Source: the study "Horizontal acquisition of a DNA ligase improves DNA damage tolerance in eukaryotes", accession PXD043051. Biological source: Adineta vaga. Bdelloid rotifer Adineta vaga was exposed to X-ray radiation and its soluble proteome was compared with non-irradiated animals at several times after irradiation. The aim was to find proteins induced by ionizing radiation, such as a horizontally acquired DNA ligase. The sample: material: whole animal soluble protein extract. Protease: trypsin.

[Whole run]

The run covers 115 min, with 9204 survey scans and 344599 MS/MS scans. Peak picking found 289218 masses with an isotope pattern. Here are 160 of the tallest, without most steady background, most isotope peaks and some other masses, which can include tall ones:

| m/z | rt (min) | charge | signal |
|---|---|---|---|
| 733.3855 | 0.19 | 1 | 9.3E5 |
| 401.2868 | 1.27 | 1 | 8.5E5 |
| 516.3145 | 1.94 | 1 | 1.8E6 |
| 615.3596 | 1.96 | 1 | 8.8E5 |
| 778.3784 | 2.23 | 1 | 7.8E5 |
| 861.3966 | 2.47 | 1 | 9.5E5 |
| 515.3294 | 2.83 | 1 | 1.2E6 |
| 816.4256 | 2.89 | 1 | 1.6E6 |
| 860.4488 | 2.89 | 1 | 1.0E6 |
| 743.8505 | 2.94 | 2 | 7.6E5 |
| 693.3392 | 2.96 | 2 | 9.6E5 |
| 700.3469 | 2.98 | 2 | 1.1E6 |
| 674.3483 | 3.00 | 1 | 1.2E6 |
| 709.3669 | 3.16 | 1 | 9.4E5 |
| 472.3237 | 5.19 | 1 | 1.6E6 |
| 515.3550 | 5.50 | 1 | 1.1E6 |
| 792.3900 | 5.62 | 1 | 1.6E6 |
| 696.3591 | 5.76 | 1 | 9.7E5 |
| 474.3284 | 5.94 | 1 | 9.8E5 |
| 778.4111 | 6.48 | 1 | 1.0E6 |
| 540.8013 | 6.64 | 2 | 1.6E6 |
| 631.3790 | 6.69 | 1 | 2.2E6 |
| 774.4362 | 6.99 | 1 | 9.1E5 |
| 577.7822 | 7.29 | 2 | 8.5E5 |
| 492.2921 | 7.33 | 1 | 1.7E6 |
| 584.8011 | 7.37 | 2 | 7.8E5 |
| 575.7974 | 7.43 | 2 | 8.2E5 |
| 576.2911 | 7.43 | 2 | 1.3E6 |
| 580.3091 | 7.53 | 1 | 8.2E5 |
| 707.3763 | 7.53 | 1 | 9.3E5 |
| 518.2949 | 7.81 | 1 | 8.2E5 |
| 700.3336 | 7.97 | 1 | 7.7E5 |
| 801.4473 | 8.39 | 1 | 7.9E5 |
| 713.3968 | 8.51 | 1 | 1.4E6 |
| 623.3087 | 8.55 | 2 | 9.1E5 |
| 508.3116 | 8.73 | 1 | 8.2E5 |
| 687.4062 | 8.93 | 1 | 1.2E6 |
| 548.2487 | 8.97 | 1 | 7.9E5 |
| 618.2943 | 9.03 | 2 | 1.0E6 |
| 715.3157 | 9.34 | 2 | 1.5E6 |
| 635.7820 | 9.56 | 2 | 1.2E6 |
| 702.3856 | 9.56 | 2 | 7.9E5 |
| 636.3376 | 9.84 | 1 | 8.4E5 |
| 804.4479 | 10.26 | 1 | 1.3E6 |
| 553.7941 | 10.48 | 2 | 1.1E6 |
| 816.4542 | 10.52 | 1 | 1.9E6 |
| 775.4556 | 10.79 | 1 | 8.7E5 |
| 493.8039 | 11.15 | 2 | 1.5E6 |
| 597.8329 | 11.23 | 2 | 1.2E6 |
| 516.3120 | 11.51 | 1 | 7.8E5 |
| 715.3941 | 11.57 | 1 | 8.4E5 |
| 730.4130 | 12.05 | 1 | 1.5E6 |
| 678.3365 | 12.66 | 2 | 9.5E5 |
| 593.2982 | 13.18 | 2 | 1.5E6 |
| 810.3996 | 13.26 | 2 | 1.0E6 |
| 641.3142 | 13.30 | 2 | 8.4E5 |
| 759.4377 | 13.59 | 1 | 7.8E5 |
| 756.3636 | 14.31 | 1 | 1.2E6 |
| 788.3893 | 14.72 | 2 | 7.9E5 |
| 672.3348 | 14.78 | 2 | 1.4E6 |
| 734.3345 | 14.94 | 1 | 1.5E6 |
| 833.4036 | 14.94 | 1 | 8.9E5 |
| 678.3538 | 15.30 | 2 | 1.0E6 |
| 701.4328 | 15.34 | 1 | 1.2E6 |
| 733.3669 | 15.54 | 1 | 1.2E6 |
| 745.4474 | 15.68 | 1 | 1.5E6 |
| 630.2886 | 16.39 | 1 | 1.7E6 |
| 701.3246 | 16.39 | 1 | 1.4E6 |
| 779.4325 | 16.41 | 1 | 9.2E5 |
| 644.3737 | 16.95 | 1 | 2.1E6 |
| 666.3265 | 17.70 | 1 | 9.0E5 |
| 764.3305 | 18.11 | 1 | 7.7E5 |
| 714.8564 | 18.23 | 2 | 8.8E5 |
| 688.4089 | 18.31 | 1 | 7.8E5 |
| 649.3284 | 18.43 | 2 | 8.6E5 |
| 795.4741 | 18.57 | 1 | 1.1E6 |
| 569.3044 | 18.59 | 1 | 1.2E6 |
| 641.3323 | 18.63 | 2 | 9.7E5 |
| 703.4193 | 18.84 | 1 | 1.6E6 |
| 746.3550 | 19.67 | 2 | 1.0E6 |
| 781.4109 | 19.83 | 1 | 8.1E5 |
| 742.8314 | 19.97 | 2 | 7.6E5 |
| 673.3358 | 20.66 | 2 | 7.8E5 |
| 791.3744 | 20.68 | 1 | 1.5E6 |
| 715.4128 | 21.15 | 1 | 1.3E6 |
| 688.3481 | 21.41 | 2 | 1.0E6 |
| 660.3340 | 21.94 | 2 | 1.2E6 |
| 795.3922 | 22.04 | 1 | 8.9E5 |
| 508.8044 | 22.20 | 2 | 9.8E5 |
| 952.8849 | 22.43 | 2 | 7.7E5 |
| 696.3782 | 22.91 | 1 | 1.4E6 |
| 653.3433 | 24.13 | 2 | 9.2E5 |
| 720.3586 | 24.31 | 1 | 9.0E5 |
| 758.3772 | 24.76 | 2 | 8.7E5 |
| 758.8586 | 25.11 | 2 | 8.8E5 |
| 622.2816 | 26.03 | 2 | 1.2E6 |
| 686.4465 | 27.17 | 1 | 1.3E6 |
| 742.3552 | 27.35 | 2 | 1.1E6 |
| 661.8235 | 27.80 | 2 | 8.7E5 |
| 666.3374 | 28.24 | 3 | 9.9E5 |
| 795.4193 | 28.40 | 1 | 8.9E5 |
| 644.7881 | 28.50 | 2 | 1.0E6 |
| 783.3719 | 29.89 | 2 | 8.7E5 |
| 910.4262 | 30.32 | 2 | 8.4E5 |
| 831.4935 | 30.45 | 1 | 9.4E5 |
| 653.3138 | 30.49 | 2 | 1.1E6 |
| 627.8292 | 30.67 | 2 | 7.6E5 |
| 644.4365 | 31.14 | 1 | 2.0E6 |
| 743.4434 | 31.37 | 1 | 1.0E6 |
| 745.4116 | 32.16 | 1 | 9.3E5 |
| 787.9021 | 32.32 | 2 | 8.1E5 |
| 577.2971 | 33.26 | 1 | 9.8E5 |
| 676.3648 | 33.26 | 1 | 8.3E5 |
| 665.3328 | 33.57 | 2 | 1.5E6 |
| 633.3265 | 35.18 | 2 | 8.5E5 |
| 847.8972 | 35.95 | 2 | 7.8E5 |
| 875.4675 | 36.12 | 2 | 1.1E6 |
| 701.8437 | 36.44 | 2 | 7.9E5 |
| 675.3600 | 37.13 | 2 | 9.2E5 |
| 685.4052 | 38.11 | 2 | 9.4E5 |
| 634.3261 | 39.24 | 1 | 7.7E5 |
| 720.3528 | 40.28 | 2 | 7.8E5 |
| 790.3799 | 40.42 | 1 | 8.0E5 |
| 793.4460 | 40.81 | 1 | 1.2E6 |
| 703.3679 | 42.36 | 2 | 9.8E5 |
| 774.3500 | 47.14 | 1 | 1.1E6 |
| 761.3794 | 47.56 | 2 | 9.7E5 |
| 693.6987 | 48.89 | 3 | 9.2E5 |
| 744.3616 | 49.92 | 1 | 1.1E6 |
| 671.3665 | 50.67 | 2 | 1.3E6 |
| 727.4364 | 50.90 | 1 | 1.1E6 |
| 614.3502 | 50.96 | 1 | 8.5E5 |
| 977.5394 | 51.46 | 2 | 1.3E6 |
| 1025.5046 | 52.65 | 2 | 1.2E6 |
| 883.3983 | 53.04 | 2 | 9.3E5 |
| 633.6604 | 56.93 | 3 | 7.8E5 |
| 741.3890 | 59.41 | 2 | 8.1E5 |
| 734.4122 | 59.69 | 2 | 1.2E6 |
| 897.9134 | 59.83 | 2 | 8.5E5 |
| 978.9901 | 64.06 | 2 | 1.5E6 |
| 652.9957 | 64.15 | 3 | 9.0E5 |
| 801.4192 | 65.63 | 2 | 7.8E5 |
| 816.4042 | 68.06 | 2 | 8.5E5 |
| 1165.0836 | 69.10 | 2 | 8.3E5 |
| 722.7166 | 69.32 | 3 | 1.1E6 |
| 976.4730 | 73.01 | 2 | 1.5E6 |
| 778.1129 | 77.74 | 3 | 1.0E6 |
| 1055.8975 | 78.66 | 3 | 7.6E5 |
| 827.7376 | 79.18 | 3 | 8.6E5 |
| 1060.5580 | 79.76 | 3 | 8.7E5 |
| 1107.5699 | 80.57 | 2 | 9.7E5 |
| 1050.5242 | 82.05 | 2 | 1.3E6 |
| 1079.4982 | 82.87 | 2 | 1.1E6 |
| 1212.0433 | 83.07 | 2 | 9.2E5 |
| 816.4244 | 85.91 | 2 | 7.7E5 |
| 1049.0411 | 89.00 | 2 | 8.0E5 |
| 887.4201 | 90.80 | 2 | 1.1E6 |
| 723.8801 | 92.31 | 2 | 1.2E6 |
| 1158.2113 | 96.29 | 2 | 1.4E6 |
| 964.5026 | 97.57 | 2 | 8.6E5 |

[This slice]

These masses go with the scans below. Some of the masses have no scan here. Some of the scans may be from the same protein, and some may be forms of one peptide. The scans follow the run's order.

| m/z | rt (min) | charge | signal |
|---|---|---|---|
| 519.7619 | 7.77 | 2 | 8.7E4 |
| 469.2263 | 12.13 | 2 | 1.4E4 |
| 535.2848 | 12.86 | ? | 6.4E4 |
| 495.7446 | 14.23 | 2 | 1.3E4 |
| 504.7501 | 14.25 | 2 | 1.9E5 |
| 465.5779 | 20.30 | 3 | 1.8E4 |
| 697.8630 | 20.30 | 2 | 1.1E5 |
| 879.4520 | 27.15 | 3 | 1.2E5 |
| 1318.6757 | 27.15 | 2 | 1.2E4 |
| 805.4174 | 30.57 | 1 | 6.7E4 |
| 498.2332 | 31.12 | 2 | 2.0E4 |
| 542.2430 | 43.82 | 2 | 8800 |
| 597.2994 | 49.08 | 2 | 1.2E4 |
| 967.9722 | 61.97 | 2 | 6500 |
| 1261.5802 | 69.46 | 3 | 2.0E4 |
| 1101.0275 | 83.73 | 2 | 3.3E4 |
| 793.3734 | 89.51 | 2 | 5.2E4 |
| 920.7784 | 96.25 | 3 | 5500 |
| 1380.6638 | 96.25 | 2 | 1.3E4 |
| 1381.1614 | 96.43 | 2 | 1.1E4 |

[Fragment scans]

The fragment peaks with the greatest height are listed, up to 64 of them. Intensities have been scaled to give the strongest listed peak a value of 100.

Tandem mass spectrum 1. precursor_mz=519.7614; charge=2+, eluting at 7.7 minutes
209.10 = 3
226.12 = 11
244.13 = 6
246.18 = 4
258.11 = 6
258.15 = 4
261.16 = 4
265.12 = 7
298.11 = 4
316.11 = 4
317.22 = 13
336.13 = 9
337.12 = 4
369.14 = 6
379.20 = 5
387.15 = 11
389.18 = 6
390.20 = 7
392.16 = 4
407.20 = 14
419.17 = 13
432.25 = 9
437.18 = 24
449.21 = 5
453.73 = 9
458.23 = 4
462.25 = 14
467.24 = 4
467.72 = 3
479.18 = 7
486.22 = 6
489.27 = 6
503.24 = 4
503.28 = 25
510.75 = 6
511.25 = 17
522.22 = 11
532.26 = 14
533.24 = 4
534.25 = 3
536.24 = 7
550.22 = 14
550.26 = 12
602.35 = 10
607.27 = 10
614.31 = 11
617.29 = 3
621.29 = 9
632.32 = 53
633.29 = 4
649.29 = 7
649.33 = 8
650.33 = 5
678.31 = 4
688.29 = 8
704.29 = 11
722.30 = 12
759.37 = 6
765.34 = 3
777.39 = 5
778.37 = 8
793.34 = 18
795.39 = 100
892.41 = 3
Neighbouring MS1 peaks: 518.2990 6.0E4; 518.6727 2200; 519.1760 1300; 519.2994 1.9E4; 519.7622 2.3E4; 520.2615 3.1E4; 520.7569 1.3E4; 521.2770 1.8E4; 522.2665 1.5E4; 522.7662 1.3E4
Proposed sequence: DKYEADAVK
How sure: almost certain
Assignments: 246.18 -> y2 +VK, 317.22 -> y3 +A, 432.25 -> y4 +D, 503.28 -> y5 +A, 632.32 -> y6 +E, 795.39 -> y7 +Y, 462.25 -> y8^2 +K, 244.13 -> b2 +DK, 407.20 -> b3 +Y, 536.24 -> b4 +E, 607.27 -> b5 +A, 722.30 -> b6 +D, 793.34 -> b7 +A, 892.41 -> b8 +V, 614.31 -> y6-H2O, 777.39 -> y7-H2O, 778.37 -> y7-NH3, 453.73 -> y8-NH3^2, 226.12 -> b2-H2O, 389.18 -> b3-H2O, 704.29 -> b6-H2O, 379.20 -> a3, 765.34 -> a7, 510.75 -> prec-H2O^2, 511.25 -> prec-NH3^2, 258.11 -> int. ADA, 298.11 -> int. EAD-H2O, 316.11 -> int. EAD, 387.15 -> int. EADA, 479.18 -> int. YEAD

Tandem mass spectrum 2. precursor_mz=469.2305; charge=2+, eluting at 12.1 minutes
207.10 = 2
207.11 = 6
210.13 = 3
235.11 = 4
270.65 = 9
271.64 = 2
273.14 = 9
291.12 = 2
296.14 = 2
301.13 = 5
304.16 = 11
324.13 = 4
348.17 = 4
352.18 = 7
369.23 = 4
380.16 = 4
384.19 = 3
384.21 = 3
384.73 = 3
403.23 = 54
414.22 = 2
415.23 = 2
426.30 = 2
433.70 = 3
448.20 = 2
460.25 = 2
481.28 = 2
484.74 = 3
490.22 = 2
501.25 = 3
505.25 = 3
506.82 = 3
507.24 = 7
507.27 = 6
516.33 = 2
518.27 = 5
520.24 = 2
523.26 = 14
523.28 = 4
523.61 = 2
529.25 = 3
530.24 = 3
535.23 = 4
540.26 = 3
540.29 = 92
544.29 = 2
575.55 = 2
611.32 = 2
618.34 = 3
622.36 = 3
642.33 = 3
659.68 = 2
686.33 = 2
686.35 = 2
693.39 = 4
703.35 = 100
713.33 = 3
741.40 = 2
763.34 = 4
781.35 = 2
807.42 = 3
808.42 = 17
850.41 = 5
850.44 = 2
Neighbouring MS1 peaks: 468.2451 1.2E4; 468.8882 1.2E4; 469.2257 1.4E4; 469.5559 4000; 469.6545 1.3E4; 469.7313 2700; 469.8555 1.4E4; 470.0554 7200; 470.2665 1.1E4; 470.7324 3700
Proposed sequence: SFYHVER
How sure: almost certain
Assignments: 304.16 -> y2 +ER, 403.23 -> y3 +V, 540.29 -> y4 +H, 270.65 -> y4^2, 703.35 -> y5 +Y, 352.18 -> y5^2, 850.41 -> y6 +F, 235.11 -> b2 +SF, 535.23 -> b4 +YH, 763.34 -> b6 +VE, 523.26 -> y4-NH3, 686.33 -> y5-NH3, 380.16 -> b3-H2O, 207.11 -> a2, 507.24 -> a4, 273.14 -> int. YH-CO, 301.13 -> int. YH, 448.20 -> int. FYH

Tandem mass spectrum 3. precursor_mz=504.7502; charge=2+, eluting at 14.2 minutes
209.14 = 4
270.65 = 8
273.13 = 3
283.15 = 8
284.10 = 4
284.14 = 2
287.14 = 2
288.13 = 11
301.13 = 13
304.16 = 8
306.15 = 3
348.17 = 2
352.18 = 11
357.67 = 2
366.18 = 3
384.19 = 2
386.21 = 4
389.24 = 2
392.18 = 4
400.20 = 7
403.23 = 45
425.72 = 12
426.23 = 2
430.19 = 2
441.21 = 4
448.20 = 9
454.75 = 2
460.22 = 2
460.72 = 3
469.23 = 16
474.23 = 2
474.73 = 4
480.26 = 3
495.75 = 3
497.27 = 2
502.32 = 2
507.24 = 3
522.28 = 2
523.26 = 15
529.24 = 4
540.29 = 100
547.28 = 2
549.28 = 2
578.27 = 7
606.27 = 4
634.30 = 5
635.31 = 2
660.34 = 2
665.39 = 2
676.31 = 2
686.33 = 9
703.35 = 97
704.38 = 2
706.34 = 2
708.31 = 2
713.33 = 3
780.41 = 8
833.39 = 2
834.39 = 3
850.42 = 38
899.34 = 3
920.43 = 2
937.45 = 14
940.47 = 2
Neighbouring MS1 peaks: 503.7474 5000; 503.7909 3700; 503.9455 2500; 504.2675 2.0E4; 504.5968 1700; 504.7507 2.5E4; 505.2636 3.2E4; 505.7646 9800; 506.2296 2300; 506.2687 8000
Against scan 2, this peptide measures about 71.04 Da heavier. Shared peaks include scan 2's y2, y3, y4, y4^2, y5, y5^2 and y6. Shifted by that mass: that scan's b2 to 306.15 (b3 here), b4 to 606.27 (b5 here), b6 to 834.39 (b7 here).
Proposed sequence: ASFYHVER
How sure: almost certain
Assignments: 304.16 -> y2 +ER, 403.23 -> y3 +V, 540.29 -> y4 +H, 270.65 -> y4^2, 703.35 -> y5 +Y, 352.18 -> y5^2, 850.42 -> y6 +F, 425.72 -> y6^2, 937.45 -> y7 +S, 469.23 -> y7^2, 306.15 -> b3 +ASF, 606.27 -> b5 +YH, 834.39 -> b7 +VE, 287.14 -> y2-NH3, 386.21 -> y3-NH3, 522.28 -> y4-H2O, 523.26 -> y4-NH3, 686.33 -> y5-NH3, 833.39 -> y6-NH3, 920.43 -> y7-NH3, 460.22 -> y7-H2O^2, 460.72 -> y7-NH3^2, 288.13 -> b3-H2O, 578.27 -> a5, 495.75 -> prec-H2O^2, 273.13 -> int. YH-CO, 301.13 -> int. YH, 348.17 -> int. HVE-H2O, 366.18 -> int. HVE, 400.20 -> int. YHV, 448.20 -> int. FYH, 529.24 -> int. YHVE

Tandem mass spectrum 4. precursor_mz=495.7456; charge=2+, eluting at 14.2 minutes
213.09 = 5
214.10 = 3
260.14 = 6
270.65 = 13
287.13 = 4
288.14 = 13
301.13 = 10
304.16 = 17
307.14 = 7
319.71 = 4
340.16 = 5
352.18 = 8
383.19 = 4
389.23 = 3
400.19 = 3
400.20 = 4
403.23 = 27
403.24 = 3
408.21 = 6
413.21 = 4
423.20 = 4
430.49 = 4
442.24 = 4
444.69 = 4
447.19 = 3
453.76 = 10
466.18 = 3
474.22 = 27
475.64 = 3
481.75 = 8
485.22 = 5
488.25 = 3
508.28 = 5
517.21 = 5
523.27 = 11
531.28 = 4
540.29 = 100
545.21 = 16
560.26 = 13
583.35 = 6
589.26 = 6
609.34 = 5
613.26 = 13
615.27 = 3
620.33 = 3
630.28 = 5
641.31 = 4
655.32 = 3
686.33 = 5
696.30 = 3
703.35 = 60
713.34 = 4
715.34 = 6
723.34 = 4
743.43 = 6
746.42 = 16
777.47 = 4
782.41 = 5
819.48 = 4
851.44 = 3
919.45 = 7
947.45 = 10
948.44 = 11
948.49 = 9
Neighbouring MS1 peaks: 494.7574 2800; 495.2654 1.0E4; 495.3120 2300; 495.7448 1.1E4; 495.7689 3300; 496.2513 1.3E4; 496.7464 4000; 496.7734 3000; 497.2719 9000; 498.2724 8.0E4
Compared with scan 3, the neutral mass is about 18.01 Da lighter. Recurring here: that scan's y2, y3, y4, y4^2, y5 and y5^2. Shifted by that mass: scan 3's b3 to 288.14, y7 to 919.45.
Proposed sequence: AS[-18.0106]FYHVER
How sure: highly likely
Assignments: 304.16 -> y2 +ER, 403.23 -> y3 +V, 540.29 -> y4 +H, 270.65 -> y4^2, 703.35 -> y5 +Y, 352.18 -> y5^2, 919.45 -> y7 +S[-18.0106]F, 288.14 -> b3 +AS[-18.0106]F, 287.13 -> y2-NH3, 523.27 -> y4-NH3, 686.33 -> y5-NH3, 260.14 -> a3, 301.13 -> int. YH, 400.20 -> int. YHV

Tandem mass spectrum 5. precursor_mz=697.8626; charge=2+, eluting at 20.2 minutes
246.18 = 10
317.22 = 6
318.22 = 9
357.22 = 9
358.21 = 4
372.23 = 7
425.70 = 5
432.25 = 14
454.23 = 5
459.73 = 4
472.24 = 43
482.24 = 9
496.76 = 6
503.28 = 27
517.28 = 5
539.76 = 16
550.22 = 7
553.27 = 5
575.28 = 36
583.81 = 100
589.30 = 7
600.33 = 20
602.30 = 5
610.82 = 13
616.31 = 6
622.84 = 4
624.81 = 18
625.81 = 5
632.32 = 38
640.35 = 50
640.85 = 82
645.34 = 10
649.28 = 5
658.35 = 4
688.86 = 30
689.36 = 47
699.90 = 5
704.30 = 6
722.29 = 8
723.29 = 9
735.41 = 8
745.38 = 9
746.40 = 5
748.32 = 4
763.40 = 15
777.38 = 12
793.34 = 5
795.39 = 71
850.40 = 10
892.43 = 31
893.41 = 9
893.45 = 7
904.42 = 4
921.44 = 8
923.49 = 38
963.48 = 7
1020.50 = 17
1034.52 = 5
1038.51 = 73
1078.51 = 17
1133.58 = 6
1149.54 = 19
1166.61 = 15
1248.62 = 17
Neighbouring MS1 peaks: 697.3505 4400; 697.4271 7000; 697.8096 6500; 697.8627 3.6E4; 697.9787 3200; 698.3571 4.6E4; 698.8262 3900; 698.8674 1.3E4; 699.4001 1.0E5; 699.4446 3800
Relative to scan 1, this peptide measures about 356.20 Da heavier. Shared peaks include scan 1's y2, y3, y4, y5, y6 and y7. Shifted by that mass: scan 1's b2 to 600.33 (b5 here), b3 to 763.40 (b6 here), b5 to 963.48 (b8 here), b6 to 1078.51 (b9 here), b7 to 1149.54 (b10 here).
Proposed sequence: DLKDKYEADAVK
How sure: almost certain
Assignments: 246.18 -> y2 +VK, 317.22 -> y3 +A, 432.25 -> y4 +D, 503.28 -> y5 +A, 632.32 -> y6 +E, 795.39 -> y7 +Y, 923.49 -> y8 +K, 1038.51 -> y9 +D, 1166.61 -> y10 +K, 583.81 -> y10^2, 640.35 -> y11^2 +L, 357.22 -> b3 +DLK, 472.24 -> b4 +D, 600.33 -> b5 +K, 763.40 -> b6 +Y, 963.48 -> b8 +EA, 482.24 -> b8^2, 1078.51 -> b9 +D, 539.76 -> b9^2, 1149.54 -> b10 +A, 575.28 -> b10^2, 1248.62 -> b11 +V, 624.81 -> b11^2, 777.38 -> y7-H2O, 1020.50 -> y9-H2O, 454.23 -> b4-H2O, 745.38 -> b6-H2O, 616.31 -> b11-NH3^2, 735.41 -> a6, 688.86 -> prec-H2O^2, 689.36 -> prec-NH3^2, 372.23 -> int. KDK

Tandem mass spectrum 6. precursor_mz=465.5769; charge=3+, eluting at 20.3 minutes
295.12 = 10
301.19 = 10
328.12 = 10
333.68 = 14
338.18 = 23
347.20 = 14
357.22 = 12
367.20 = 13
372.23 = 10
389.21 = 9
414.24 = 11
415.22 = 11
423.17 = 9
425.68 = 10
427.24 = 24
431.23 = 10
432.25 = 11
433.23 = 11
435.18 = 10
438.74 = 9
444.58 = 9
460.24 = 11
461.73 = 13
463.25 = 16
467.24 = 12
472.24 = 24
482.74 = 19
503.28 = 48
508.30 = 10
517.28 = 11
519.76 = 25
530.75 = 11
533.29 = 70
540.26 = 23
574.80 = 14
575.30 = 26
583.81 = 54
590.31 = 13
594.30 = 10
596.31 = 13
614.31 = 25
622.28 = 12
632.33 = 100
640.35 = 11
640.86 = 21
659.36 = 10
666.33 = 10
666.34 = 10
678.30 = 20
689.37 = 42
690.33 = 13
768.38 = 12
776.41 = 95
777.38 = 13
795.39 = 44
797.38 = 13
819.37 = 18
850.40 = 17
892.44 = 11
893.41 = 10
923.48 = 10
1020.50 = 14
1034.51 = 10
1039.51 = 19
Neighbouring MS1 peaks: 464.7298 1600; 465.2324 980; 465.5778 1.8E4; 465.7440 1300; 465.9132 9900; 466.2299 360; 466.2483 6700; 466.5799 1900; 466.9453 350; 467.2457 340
The same neutral mass as scan 5, at another charge and at about the same time. Shared peaks include that scan's b4, y4, y5, y6, y7, y8, y10^2 and y11^2.
Proposed sequence: DLKDKYEADAVK
How sure: almost certain
Assignments: 432.25 -> y4, 503.28 -> y5 +A, 632.33 -> y6 +E, 795.39 -> y7 +Y, 923.48 -> y8 +K, 519.76 -> y9^2 +D, 583.81 -> y10^2 +K, 640.35 -> y11^2 +L, 427.24 -> y11^3, 357.22 -> b3 +DLK, 472.24 -> b4 +D, 892.44 -> b7 +KYE, 415.22 -> y4-NH3, 614.31 -> y6-H2O, 777.38 -> y7-H2O, 1020.50 -> y9-H2O, 574.80 -> y10-H2O^2, 575.30 -> y10-NH3^2, 530.75 -> b9-H2O^2, 372.23 -> int. KDK

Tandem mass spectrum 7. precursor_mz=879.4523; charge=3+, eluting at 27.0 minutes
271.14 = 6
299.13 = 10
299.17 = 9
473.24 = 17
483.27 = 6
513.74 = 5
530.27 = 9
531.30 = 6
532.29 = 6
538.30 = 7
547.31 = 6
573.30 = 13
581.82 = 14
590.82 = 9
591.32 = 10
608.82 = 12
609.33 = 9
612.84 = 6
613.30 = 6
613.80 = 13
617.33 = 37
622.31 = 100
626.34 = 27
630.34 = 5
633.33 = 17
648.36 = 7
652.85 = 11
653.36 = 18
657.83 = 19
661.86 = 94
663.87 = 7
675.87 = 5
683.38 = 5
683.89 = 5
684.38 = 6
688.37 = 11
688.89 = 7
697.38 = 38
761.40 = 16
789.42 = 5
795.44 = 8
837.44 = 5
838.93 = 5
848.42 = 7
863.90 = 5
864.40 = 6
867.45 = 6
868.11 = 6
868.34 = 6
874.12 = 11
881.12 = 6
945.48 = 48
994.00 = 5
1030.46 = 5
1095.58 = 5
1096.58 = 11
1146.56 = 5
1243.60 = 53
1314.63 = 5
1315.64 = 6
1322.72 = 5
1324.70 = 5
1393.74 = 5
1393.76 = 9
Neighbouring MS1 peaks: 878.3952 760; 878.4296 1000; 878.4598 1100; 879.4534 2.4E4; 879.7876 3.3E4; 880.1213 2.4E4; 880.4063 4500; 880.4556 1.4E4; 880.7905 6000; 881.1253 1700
Proposed sequence: QAPTKPQAGSAAAAAAPSNPSGAASAQTR at M+1
How sure: highly likely
Assignments: 633.33 -> y6, 761.40 -> y8 +GA, 848.42 -> y9 +S, 945.48 -> y10 +P, 473.24 -> y10^2, 530.27 -> y11^2 +N, 1146.56 -> y12 +S, 1243.60 -> y13 +P, 622.31 -> y13^2, 1314.63 -> y14 +A, 657.83 -> y14^2, 613.30 -> y13-H2O^2, 613.80 -> y13-NH3^2, 299.13 -> int. PSN, 1315.64 -> y14 iso1

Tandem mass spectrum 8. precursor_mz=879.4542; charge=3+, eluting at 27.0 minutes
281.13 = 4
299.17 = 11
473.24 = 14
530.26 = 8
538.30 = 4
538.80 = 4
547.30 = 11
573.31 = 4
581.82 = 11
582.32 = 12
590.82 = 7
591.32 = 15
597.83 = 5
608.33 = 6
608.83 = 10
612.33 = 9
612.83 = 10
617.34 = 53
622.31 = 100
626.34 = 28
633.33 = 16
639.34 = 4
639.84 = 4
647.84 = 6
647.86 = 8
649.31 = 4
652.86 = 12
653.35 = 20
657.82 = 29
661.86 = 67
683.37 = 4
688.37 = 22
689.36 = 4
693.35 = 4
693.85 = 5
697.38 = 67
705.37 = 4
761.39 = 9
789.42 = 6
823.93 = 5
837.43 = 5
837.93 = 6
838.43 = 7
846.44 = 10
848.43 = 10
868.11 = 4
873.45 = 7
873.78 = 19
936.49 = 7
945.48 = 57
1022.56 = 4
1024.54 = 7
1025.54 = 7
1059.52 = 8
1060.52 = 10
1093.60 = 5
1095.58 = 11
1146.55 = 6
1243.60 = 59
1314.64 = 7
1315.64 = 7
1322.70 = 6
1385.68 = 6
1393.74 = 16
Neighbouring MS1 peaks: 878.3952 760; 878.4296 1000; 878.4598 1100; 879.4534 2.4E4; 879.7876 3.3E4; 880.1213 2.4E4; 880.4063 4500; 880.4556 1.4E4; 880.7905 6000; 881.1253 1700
Proposed sequence: QAPTKPQAGSAAAAAAPSNPSGAASAQTR at M+1
How sure: highly likely
Assignments: 633.33 -> y6, 761.39 -> y8 +GA, 848.43 -> y9 +S, 945.48 -> y10 +P, 473.24 -> y10^2, 1059.52 -> y11 +N, 530.26 -> y11^2, 1146.55 -> y12 +S, 1243.60 -> y13 +P, 622.31 -> y13^2, 1314.64 -> y14 +A, 657.82 -> y14^2, 1385.68 -> y15 +A, 693.35 -> y15^2, 649.31 -> y14-NH3^2, 837.43 -> b19-NH3^2, 693.85 -> y15^2 iso1, 837.93 -> b19-NH3^2 iso1, 838.43 -> b19-NH3^2 iso2, 1060.52 -> y11 iso1, 1315.64 -> y14 iso1

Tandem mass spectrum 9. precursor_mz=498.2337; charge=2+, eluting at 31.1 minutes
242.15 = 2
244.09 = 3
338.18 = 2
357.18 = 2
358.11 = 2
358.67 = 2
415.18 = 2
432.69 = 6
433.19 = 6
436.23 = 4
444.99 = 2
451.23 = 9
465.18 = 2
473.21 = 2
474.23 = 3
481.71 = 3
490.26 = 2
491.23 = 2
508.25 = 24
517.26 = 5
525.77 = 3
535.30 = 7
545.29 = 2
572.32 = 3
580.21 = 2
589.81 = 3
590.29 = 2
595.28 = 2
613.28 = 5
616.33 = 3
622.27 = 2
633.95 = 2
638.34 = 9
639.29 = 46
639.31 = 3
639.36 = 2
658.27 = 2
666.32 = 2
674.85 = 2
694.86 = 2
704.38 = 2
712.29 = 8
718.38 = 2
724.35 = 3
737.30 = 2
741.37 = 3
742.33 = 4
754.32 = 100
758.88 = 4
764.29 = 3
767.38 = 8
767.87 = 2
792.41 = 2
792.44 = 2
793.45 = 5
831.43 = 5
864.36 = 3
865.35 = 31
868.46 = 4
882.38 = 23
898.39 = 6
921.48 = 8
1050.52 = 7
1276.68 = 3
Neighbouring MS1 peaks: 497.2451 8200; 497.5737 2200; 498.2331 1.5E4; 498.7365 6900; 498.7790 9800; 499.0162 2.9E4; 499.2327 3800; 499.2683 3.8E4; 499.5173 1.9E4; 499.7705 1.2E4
Proposed sequence: LQDMGFER
How sure: almost certain
Assignments: 451.23 -> y3 +FER, 508.25 -> y4 +G, 639.29 -> y5 +M, 754.32 -> y6 +D, 882.38 -> y7 +Q, 242.15 -> b2 +LQ, 357.18 -> b3 +D, 491.23 -> y4-NH3, 622.27 -> y5-NH3, 737.30 -> y6-NH3, 864.36 -> y7-H2O, 865.35 -> y7-NH3, 432.69 -> y7-H2O^2, 465.18 -> int. MGFE, 433.19 -> y7-H2O^2 iso1

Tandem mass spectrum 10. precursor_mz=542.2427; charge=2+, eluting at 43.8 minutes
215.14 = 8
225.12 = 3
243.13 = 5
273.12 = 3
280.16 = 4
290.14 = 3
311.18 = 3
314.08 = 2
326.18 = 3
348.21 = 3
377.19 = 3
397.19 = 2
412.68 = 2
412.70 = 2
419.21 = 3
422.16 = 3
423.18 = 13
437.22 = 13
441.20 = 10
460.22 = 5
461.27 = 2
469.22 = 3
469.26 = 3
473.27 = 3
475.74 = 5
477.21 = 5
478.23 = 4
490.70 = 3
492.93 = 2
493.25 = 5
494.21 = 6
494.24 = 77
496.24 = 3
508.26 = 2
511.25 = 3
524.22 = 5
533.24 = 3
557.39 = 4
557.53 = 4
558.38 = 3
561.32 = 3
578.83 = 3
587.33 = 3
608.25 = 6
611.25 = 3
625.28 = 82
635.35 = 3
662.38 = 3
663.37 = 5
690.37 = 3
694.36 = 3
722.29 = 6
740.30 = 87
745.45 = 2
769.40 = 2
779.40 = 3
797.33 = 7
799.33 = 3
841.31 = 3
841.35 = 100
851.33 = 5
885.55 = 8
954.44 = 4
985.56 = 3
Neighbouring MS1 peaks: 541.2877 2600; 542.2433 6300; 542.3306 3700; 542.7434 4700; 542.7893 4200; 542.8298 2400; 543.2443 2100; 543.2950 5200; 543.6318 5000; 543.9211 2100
Proposed sequence: ELTDMGFDR
How sure: almost certain
Assignments: 290.14 -> y2 +DR, 437.22 -> y3 +F, 494.24 -> y4 +G, 625.28 -> y5 +M, 740.30 -> y6 +D, 841.35 -> y7 +T, 954.44 -> y8 +L, 243.13 -> b2 +EL, 273.12 -> y2-NH3, 419.21 -> y3-H2O, 477.21 -> y4-NH3, 608.25 -> y5-NH3, 722.29 -> y6-H2O, 225.12 -> b2-H2O, 441.20 -> b4-H2O, 215.14 -> a2, 533.24 -> prec-H2O^2

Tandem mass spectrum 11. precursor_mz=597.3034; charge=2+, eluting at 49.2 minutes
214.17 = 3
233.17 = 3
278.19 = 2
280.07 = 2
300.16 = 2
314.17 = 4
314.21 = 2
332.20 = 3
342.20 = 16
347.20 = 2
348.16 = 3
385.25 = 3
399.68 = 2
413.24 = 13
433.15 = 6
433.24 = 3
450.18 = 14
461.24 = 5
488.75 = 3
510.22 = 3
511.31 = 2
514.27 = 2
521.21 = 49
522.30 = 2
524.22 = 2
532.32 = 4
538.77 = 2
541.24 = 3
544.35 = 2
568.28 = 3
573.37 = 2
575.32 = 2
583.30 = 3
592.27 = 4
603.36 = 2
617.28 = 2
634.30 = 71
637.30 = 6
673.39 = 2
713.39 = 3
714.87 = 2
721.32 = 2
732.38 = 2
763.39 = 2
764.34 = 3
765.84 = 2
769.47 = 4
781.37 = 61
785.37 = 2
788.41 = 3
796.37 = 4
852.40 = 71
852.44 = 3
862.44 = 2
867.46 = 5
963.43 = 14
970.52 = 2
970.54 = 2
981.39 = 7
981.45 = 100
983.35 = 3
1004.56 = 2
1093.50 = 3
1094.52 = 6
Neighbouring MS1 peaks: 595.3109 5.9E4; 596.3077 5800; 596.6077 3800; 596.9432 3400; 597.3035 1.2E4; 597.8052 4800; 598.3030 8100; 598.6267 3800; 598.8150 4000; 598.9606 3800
Proposed sequence: VIEAFLAC[+57.0215]DR
How sure: almost certain
Assignments: 450.18 -> y3 +C[+57.0215]DR, 521.21 -> y4 +A, 634.30 -> y5 +L, 781.37 -> y6 +F, 852.40 -> y7 +A, 981.45 -> y8 +E, 1094.52 -> y9 +I, 342.20 -> b3 +VIE, 413.24 -> b4 +A, 673.39 -> b6 +FL, 433.15 -> y3-NH3, 764.34 -> y6-NH3, 963.43 -> y8-H2O, 538.77 -> y9-H2O^2, 314.21 -> a3, 385.25 -> a4, 314.17 -> int. IEA, 332.20 -> int. AFL, 348.16 -> int. EAF, 461.24 -> int. IEAF

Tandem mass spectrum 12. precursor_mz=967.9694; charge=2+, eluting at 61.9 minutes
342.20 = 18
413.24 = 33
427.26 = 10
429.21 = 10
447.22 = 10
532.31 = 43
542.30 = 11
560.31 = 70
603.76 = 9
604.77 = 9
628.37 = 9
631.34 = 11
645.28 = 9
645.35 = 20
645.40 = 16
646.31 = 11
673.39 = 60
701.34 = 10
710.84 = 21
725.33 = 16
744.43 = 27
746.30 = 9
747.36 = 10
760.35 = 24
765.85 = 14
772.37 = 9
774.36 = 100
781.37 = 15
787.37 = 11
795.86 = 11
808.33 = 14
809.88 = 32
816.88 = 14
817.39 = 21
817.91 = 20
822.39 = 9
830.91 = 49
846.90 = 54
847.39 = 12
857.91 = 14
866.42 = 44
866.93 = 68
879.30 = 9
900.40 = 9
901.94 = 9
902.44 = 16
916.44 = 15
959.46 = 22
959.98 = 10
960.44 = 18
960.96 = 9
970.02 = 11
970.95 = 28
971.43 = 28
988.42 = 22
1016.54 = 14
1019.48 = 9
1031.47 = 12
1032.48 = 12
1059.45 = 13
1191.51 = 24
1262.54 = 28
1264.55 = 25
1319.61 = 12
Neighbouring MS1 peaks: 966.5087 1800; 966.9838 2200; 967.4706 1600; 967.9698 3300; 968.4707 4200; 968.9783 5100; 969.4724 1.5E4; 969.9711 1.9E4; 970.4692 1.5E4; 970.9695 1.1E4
Against scan 11, this peptide measures about 741.33 Da heavier. The peaks in common include scan 11's b3, b4 and b6. Shifted by that mass: scan 11's y3 to 1191.51 (y10 here), y4 to 1262.54 (y11 here).
Proposed sequence: VIEAFLAC[+57.0215]DRNEELAAN
How sure: almost certain
Assignments: 646.31 -> y6, 760.35 -> y7 +N, 916.44 -> y8 +R, 1031.47 -> y9 +D, 1191.51 -> y10 +C[+57.0215], 1262.54 -> y11 +A, 342.20 -> b3 +VIE, 413.24 -> b4 +A, 560.31 -> b5 +F, 673.39 -> b6 +L, 744.43 -> b7 +A, 1019.48 -> b9 +C[+57.0215]D, 774.36 -> b13^2, 830.91 -> b14^2 +L, 866.42 -> b15^2 +A, 901.94 -> b16^2 +A, 542.30 -> b5-H2O, 765.85 -> b13-NH3^2, 822.39 -> b14-NH3^2, 857.91 -> b15-NH3^2, 532.31 -> a5, 959.46 -> prec-NH3^2, 902.44 -> b16^2 iso1, 1032.48 -> y9 iso1

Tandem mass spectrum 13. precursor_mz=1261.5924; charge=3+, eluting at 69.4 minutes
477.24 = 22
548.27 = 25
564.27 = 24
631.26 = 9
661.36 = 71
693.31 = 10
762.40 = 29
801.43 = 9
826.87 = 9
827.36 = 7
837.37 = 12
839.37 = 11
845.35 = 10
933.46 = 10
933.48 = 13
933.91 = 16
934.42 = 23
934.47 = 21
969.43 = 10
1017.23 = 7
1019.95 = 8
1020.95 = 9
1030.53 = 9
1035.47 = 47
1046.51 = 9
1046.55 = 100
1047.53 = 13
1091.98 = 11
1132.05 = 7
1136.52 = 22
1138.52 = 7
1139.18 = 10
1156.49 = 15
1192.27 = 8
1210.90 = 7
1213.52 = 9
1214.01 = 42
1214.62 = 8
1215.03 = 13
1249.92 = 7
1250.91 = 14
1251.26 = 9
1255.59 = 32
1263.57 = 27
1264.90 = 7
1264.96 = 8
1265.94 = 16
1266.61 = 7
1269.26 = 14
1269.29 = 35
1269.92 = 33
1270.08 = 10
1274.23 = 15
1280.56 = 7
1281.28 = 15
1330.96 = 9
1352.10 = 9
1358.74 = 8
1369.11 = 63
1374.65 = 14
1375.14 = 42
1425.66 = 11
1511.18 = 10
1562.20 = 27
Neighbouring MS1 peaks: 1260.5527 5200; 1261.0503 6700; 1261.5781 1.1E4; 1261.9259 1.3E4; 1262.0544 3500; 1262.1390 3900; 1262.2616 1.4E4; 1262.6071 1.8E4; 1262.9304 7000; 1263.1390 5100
Proposed sequence: AAEYLITGNIPNISEPSAANPEGGSGQTPSGSESSTGGR + a sodium ion in place of a proton (+21.982 Da) (site open)
How sure: about even
Assignments: 477.24 -> y5, 564.27 -> y6 +S, 693.31 -> y7 +E, 837.37 -> y9 +GS, 1263.57 -> y27^2, 1369.11 -> y29^2 +PN, 1425.66 -> y30^2 +I, 1511.18 -> y32^2 +GN, 548.27 -> b5, 661.36 -> b6 +I, 762.40 -> b7 +T, 933.46 -> b9 +GN, 1046.55 -> b10 +I, 801.43 -> b8-H2O, 1255.59 -> prec-H2O^3

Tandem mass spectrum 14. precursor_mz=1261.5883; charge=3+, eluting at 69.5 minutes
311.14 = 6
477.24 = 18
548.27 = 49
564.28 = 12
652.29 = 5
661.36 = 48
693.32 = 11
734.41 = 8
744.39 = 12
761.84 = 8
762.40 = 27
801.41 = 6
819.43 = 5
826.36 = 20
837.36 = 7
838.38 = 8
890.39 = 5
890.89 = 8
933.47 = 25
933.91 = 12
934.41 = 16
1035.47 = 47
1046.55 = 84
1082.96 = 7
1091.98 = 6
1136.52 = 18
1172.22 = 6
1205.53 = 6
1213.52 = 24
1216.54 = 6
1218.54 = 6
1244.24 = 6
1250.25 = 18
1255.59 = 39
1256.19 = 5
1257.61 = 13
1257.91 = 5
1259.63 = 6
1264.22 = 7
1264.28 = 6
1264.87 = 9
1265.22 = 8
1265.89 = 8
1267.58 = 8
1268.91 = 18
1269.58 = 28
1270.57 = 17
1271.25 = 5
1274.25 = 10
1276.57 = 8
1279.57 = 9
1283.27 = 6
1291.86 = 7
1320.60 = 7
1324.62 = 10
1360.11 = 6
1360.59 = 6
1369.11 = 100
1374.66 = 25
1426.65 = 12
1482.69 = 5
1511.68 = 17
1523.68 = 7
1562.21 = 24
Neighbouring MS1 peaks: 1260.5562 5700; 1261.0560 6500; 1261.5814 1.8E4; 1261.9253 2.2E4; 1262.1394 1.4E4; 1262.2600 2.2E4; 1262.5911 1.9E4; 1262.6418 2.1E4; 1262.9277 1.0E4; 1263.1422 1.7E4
Proposed sequence: AAEYLITGNIPNISEPSAANPEGGSGQTPSGSESSTGGR + a sodium ion in place of a proton (+21.982 Da) (site open)
How sure: about even
Assignments: 477.24 -> y5, 564.28 -> y6 +S, 693.32 -> y7 +E, 837.36 -> y9 +GS, 1320.60 -> y28^2, 1369.11 -> y29^2 +P, 1482.69 -> y31^2 +NI, 548.27 -> b5, 661.36 -> b6 +I, 762.40 -> b7 +T, 819.43 -> b8 +G, 933.47 -> b9 +N, 1046.55 -> b10 +I, 1360.11 -> y29-H2O^2, 1360.59 -> y29-NH3^2, 744.39 -> b7-H2O, 801.41 -> b8-H2O, 734.41 -> a7, 1255.59 -> prec-H2O^3

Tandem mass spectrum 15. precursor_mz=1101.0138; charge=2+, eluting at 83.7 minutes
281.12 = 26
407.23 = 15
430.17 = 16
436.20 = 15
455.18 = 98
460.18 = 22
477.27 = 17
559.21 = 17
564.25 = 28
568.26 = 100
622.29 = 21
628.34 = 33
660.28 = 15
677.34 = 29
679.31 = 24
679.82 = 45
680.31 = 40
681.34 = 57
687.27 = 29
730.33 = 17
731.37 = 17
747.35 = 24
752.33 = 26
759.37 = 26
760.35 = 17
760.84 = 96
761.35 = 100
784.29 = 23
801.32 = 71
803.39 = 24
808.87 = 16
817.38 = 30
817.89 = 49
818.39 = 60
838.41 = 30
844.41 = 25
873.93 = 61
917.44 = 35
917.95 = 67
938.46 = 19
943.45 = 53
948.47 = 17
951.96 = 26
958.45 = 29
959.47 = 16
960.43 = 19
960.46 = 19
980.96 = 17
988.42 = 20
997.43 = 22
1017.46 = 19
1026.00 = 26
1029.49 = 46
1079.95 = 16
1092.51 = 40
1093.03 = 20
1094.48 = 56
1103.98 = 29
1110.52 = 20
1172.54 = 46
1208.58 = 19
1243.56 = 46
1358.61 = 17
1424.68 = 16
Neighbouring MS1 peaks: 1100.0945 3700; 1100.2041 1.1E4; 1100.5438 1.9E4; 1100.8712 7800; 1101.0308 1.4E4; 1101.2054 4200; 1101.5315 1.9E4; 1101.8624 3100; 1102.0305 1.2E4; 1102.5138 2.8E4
Proposed sequence: LAC[+57.0215]DRNEELAANYLLSSFD
How sure: almost certain
Assignments: 281.12 -> y2 +FD, 455.18 -> y4 +SS, 568.26 -> y5 +L, 681.34 -> y6 +L, 844.41 -> y7 +Y, 958.45 -> y8 +N, 1029.49 -> y9 +A, 460.18 -> b4, 730.33 -> b6 +RN, 988.42 -> b8 +EE, 1172.54 -> b10 +LA, 1243.56 -> b11 +A, 622.29 -> b11^2, 679.31 -> b12^2 +N, 760.84 -> b13^2 +Y, 817.38 -> b14^2 +L, 873.93 -> b15^2 +L, 917.44 -> b16^2 +S, 752.33 -> b13-NH3^2, 808.87 -> b14-NH3^2, 951.96 -> b17-H2O^2, 1026.00 -> b18-NH3^2, 1092.51 -> prec-NH3^2, 477.27 -> int. YLLS, 761.35 -> b13^2 iso1, 817.89 -> b14^2 iso1, 818.39 -> b14^2 iso2, 917.95 -> b16^2 iso1

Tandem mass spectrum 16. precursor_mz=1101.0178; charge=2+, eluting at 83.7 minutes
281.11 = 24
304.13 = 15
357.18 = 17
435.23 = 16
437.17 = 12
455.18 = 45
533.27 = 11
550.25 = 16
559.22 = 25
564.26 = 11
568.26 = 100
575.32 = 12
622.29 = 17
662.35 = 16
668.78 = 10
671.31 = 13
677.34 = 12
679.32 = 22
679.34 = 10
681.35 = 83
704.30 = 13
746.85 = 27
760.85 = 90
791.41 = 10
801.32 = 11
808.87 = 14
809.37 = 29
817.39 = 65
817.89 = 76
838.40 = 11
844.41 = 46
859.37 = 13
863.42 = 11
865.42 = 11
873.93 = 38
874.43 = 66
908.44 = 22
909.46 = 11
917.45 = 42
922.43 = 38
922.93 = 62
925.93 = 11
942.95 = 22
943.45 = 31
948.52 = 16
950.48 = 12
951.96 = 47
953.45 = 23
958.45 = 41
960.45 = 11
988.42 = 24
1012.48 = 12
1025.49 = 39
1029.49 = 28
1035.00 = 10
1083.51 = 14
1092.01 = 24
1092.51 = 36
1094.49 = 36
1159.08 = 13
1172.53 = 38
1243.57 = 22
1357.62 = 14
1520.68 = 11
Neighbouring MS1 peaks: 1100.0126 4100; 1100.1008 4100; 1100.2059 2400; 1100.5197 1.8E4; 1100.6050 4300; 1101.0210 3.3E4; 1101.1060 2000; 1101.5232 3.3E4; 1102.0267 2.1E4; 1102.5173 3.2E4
Same precursor as scan 15 and at about the same time. The peaks in common include scan 15's b16^2, y2, y4, y5, y6, y7, y8 and y9.
Proposed sequence: LAC[+57.0215]DRNEELAANYLLSSFD
How sure: almost certain
Assignments: 281.11 -> y2 +FD, 455.18 -> y4 +SS, 568.26 -> y5 +L, 681.35 -> y6 +L, 844.41 -> y7 +Y, 958.45 -> y8 +N, 1029.49 -> y9 +A, 859.37 -> b7, 988.42 -> b8 +E, 1172.53 -> b10 +LA, 1243.57 -> b11 +A, 622.29 -> b11^2, 1357.62 -> b12 +N, 679.32 -> b12^2, 1520.68 -> b13 +Y, 760.85 -> b13^2, 817.39 -> b14^2 +L, 873.93 -> b15^2 +L, 917.45 -> b16^2 +S, 550.25 -> y5-H2O, 808.87 -> b14-NH3^2, 865.42 -> b15-NH3^2, 908.44 -> b16-H2O^2, 951.96 -> b17-H2O^2, 1025.49 -> b18-H2O^2, 1092.01 -> prec-H2O^2, 1092.51 -> prec-NH3^2, 435.23 -> int. LSSF, 817.89 -> b14^2 iso1, 874.43 -> b15^2 iso1

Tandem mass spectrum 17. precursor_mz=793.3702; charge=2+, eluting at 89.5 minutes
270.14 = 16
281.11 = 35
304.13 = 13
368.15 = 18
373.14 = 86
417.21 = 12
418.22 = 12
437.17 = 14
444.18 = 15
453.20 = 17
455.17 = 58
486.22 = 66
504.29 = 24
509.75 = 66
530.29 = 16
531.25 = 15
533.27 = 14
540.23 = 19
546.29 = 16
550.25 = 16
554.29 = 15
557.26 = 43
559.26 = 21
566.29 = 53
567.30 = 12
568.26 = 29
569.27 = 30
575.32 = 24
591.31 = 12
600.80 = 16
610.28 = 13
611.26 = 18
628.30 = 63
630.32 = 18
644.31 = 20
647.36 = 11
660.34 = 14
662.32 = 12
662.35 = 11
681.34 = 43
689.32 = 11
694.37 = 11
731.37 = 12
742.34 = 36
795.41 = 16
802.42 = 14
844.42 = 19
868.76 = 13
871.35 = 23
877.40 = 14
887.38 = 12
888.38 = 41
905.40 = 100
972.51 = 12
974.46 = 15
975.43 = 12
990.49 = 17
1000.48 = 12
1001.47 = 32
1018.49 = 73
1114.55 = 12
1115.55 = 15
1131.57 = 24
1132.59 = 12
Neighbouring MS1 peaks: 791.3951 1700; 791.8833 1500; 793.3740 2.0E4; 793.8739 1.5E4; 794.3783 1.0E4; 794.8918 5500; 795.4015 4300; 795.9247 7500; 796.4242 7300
Against scan 15, this peptide measures about 615.29 Da lighter. Recurring here: that scan's y2, y4, y5, y6 and y7. Shifted by that mass: scan 15's b8 to 373.14 (b3 here), b10 to 557.26 (b5 here).
Proposed sequence: NEELAANYLLSSFD
How sure: almost certain
Assignments: 281.11 -> y2 +FD, 368.15 -> y3 +S, 455.17 -> y4 +S, 568.26 -> y5 +L, 681.34 -> y6 +L, 844.42 -> y7 +Y, 373.14 -> b3 +NEE, 486.22 -> b4 +L, 557.26 -> b5 +A, 628.30 -> b6 +A, 742.34 -> b7 +N, 905.40 -> b8 +Y, 1018.49 -> b9 +L, 1131.57 -> b10 +L, 437.17 -> y4-H2O, 550.25 -> y5-H2O, 540.23 -> b5-NH3, 611.26 -> b6-NH3, 887.38 -> b8-H2O, 888.38 -> b8-NH3, 1000.48 -> b9-H2O, 1001.47 -> b9-NH3, 1114.55 -> b10-NH3, 990.49 -> a9, 504.29 -> int. NYLL, 1115.55 -> b10-NH3 iso1

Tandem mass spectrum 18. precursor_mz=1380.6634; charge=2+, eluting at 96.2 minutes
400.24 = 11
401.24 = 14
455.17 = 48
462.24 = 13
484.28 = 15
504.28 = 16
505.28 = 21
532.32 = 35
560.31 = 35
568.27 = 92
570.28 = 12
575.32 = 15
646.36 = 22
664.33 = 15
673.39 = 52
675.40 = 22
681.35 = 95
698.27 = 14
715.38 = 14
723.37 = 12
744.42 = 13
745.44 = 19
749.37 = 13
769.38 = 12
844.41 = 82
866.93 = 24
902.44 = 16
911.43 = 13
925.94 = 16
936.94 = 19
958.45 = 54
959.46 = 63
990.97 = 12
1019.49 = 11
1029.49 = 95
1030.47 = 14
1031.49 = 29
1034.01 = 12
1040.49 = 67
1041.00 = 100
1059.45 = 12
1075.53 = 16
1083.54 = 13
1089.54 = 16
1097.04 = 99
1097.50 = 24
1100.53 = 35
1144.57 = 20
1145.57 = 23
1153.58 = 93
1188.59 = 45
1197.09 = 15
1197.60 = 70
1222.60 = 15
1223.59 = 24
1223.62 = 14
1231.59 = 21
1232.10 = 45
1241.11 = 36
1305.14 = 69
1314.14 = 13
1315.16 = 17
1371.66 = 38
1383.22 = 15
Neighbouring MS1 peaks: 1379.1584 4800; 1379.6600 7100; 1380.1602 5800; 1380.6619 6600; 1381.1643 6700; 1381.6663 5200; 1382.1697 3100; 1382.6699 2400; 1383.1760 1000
Compared with scan 16, the neutral mass is about 559.29 Da heavier. The peaks in common include scan 16's y4, y5, y6, y7, y8 and y9. Moved by the same mass, divided by the ion's charge: that scan's b13^2 to 1040.49 (b18^2 here), b14^2 to 1097.04 (b19^2 here), b15^2 to 1153.58 (b20^2 here), b16^2 to 1197.09 (b21^2 here).
Proposed sequence: VIEAFLAC[+57.0215]DRNEELAANYLLSSFD
How sure: almost certain
Assignments: 455.17 -> y4, 568.27 -> y5 +L, 681.35 -> y6 +L, 844.41 -> y7 +Y, 958.45 -> y8 +N, 1029.49 -> y9 +A, 1100.53 -> y10 +A, 560.31 -> b5, 673.39 -> b6 +L, 744.42 -> b7 +A, 1019.49 -> b9 +C[+57.0215]D, 1040.49 -> b18^2, 1097.04 -> b19^2 +L, 1153.58 -> b20^2 +L, 1197.09 -> b21^2 +S, 1314.14 -> b23^2 +SF, 1031.49 -> b18-H2O^2, 1144.57 -> b20-H2O^2, 1188.59 -> b21-NH3^2, 1231.59 -> b22-H2O^2, 1232.10 -> b22-NH3^2, 1305.14 -> b23-H2O^2, 532.32 -> a5, 1371.66 -> prec-H2O^2, 401.24 -> int. LLSS, 504.28 -> int. NYLL

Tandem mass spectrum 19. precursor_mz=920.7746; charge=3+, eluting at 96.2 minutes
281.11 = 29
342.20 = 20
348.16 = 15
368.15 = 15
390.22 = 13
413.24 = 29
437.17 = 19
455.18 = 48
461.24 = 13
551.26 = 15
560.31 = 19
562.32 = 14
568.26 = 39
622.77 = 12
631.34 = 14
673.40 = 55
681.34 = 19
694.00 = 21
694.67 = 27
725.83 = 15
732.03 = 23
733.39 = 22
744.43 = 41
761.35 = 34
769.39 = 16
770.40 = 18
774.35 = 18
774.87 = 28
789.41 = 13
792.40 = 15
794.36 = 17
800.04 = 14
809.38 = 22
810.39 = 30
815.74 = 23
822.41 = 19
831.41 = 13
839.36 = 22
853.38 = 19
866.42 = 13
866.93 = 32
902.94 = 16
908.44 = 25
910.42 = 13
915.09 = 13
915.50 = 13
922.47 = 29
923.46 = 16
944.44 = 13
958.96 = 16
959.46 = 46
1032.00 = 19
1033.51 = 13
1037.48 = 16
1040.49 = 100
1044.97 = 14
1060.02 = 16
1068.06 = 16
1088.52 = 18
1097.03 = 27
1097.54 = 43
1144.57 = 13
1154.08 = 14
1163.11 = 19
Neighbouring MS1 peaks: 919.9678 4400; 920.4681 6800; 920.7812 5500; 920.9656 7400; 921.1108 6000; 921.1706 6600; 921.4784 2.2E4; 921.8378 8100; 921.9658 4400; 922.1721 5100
Same neutral mass as scan 18, at another charge and at about the same time. The peaks in common include that scan's b5, b6, b7, b18^2, b19^2, y4, y5 and y6.
Proposed sequence: VIEAFLAC[+57.0215]DRNEELAANYLLSSFD
How sure: almost certain
Assignments: 281.11 -> y2 +FD, 368.15 -> y3 +S, 455.18 -> y4 +S, 568.26 -> y5 +L, 681.34 -> y6 +L, 342.20 -> b3 +VIE, 413.24 -> b4 +A, 560.31 -> b5 +F, 673.40 -> b6 +L, 744.43 -> b7 +A, 774.35 -> b13^2, 866.42 -> b15^2 +LA, 958.96 -> b17^2 +AN, 1040.49 -> b18^2 +Y, 1097.03 -> b19^2 +L, 437.17 -> y4-H2O, 1032.00 -> b18-NH3^2, 1088.52 -> b19-NH3^2, 1144.57 -> b20-H2O^2, 915.09 -> prec-NH3^3, 348.16 -> int. EAF, 461.24 -> int. IEAF, 1097.54 -> b19^2 iso1

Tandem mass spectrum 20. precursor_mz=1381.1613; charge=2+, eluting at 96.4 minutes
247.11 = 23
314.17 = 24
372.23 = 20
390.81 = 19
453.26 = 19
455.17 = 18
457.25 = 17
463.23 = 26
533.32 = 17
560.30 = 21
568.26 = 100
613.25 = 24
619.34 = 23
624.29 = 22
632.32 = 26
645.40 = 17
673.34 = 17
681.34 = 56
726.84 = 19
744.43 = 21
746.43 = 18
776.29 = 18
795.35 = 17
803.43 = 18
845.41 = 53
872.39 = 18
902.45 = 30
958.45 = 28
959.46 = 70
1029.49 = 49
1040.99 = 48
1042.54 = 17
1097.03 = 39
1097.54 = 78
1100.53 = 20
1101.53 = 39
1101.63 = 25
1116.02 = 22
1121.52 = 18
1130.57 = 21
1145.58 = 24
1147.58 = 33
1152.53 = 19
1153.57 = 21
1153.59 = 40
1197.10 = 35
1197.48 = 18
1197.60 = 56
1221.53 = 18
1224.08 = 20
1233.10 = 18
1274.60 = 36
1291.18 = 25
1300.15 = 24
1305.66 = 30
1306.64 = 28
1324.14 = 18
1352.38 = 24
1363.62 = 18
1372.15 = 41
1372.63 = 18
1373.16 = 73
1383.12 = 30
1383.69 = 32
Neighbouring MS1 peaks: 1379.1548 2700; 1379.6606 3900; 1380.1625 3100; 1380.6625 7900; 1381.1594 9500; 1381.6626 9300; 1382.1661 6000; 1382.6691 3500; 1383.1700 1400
Against scan 18, the neutral mass is about 1.00 Da heavier. Recurring here: scan 18's b5, b7, y4, y5, y6, y8, y9 and y10. Moved by the same mass, divided by the ion's charge: scan 18's b18^2 to 1040.99, b19^2 to 1097.54, b21^2 to 1197.60.
Proposed sequence: VIEAFLAC[+57.0215]DRN[+0.9840]EELAANYLLSSFD
How sure: more likely than not
Close rivals: VIEAFLAC[+57.0215]DR[+0.9840]NEELAANYLLSSFD, less likely
Assignments (best match): 455.17 -> y4, 568.26 -> y5 +L, 681.34 -> y6 +L, 958.45 -> y8 +NY, 1029.49 -> y9 +A, 1100.53 -> y10 +A, 560.30 -> b5, 744.43 -> b7 +LA, 902.45 -> b16^2, 959.46 -> b17^2 +N, 1040.99 -> b18^2 +Y, 1097.54 -> b19^2 +L, 1197.60 -> b21^2 +LS, 1145.58 -> b20-NH3^2, 1372.15 -> prec-H2O^2, 1372.63 -> prec-NH3^2

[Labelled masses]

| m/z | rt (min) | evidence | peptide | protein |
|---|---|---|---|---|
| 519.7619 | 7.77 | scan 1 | DKYEADAVK | UV excision repair protein RAD23 (A0A814XUU5) |
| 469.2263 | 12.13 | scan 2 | SFYHVER | UV excision repair protein RAD23 (A0A814XUU5) |
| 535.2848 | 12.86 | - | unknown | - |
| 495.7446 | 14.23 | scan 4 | AS[-18.0106]FYHVER | UV excision repair protein RAD23 (A0A814XUU5) |
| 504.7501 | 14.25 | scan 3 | ASFYHVER | UV excision repair protein RAD23 (A0A814XUU5) |
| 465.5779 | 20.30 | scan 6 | DLKDKYEADAVK | UV excision repair protein RAD23 (A0A814XUU5) |
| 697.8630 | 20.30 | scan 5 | DLKDKYEADAVK | UV excision repair protein RAD23 (A0A814XUU5) |
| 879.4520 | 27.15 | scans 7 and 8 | QAPTKPQAGSAAAAAAPSNPSGAASAQTR at M+1 | UV excision repair protein RAD23 (A0A814XUU5) |
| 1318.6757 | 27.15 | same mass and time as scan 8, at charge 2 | QAPTKPQAGSAAAAAAPSNPSGAASAQTR at M+1 | UV excision repair protein RAD23 (A0A814XUU5) |
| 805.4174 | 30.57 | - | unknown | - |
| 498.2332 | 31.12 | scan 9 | LQDMGFER | UV excision repair protein RAD23 (A0A814XUU5) |
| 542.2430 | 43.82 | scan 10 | ELTDMGFDR | UV excision repair protein RAD23 (A0A814XUU5) |
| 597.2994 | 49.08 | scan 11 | VIEAFLAC[+57.0215]DR | UV excision repair protein RAD23 (A0A814XUU5) |
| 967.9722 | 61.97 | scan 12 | VIEAFLAC[+57.0215]DRNEELAAN | UV excision repair protein RAD23 (A0A814XUU5) |
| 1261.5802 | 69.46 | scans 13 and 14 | AAEYLITGNIPNISEPSAANPEGGSGQTPSGSESSTGGR + a sodium ion in place of a proton (+21.982 Da) (site open) (only a guess) | UV excision repair protein RAD23 (A0A814XUU5), if the peptide is right |
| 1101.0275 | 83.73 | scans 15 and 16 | LAC[+57.0215]DRNEELAANYLLSSFD | UV excision repair protein RAD23 (A0A814XUU5) |
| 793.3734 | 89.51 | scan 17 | NEELAANYLLSSFD | UV excision repair protein RAD23 (A0A814XUU5) |
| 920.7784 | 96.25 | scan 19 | VIEAFLAC[+57.0215]DRNEELAANYLLSSFD | UV excision repair protein RAD23 (A0A814XUU5) |
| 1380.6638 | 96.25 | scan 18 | VIEAFLAC[+57.0215]DRNEELAANYLLSSFD | UV excision repair protein RAD23 (A0A814XUU5) |
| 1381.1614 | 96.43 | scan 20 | VIEAFLAC[+57.0215]DRN[+0.9840]EELAANYLLSSFD (uncertain) | UV excision repair protein RAD23 (A0A814XUU5), if the peptide is right |

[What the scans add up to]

- Scans 1, 2, 3, 4, 5, 6, 7, 8, 9, 10, 11, 12, 15, 16, 17, 18 and 19: 12 peptides of UV excision repair protein RAD23 (EDS130_LOCUS26414, A0A814XUU5, Adineta ricciae). These scans cover residues 69-80, 110-138, 186-194, 203-210, 357-364 and 367-390 of its 390 residues. Scans 13, 14 and 20 may belong here too.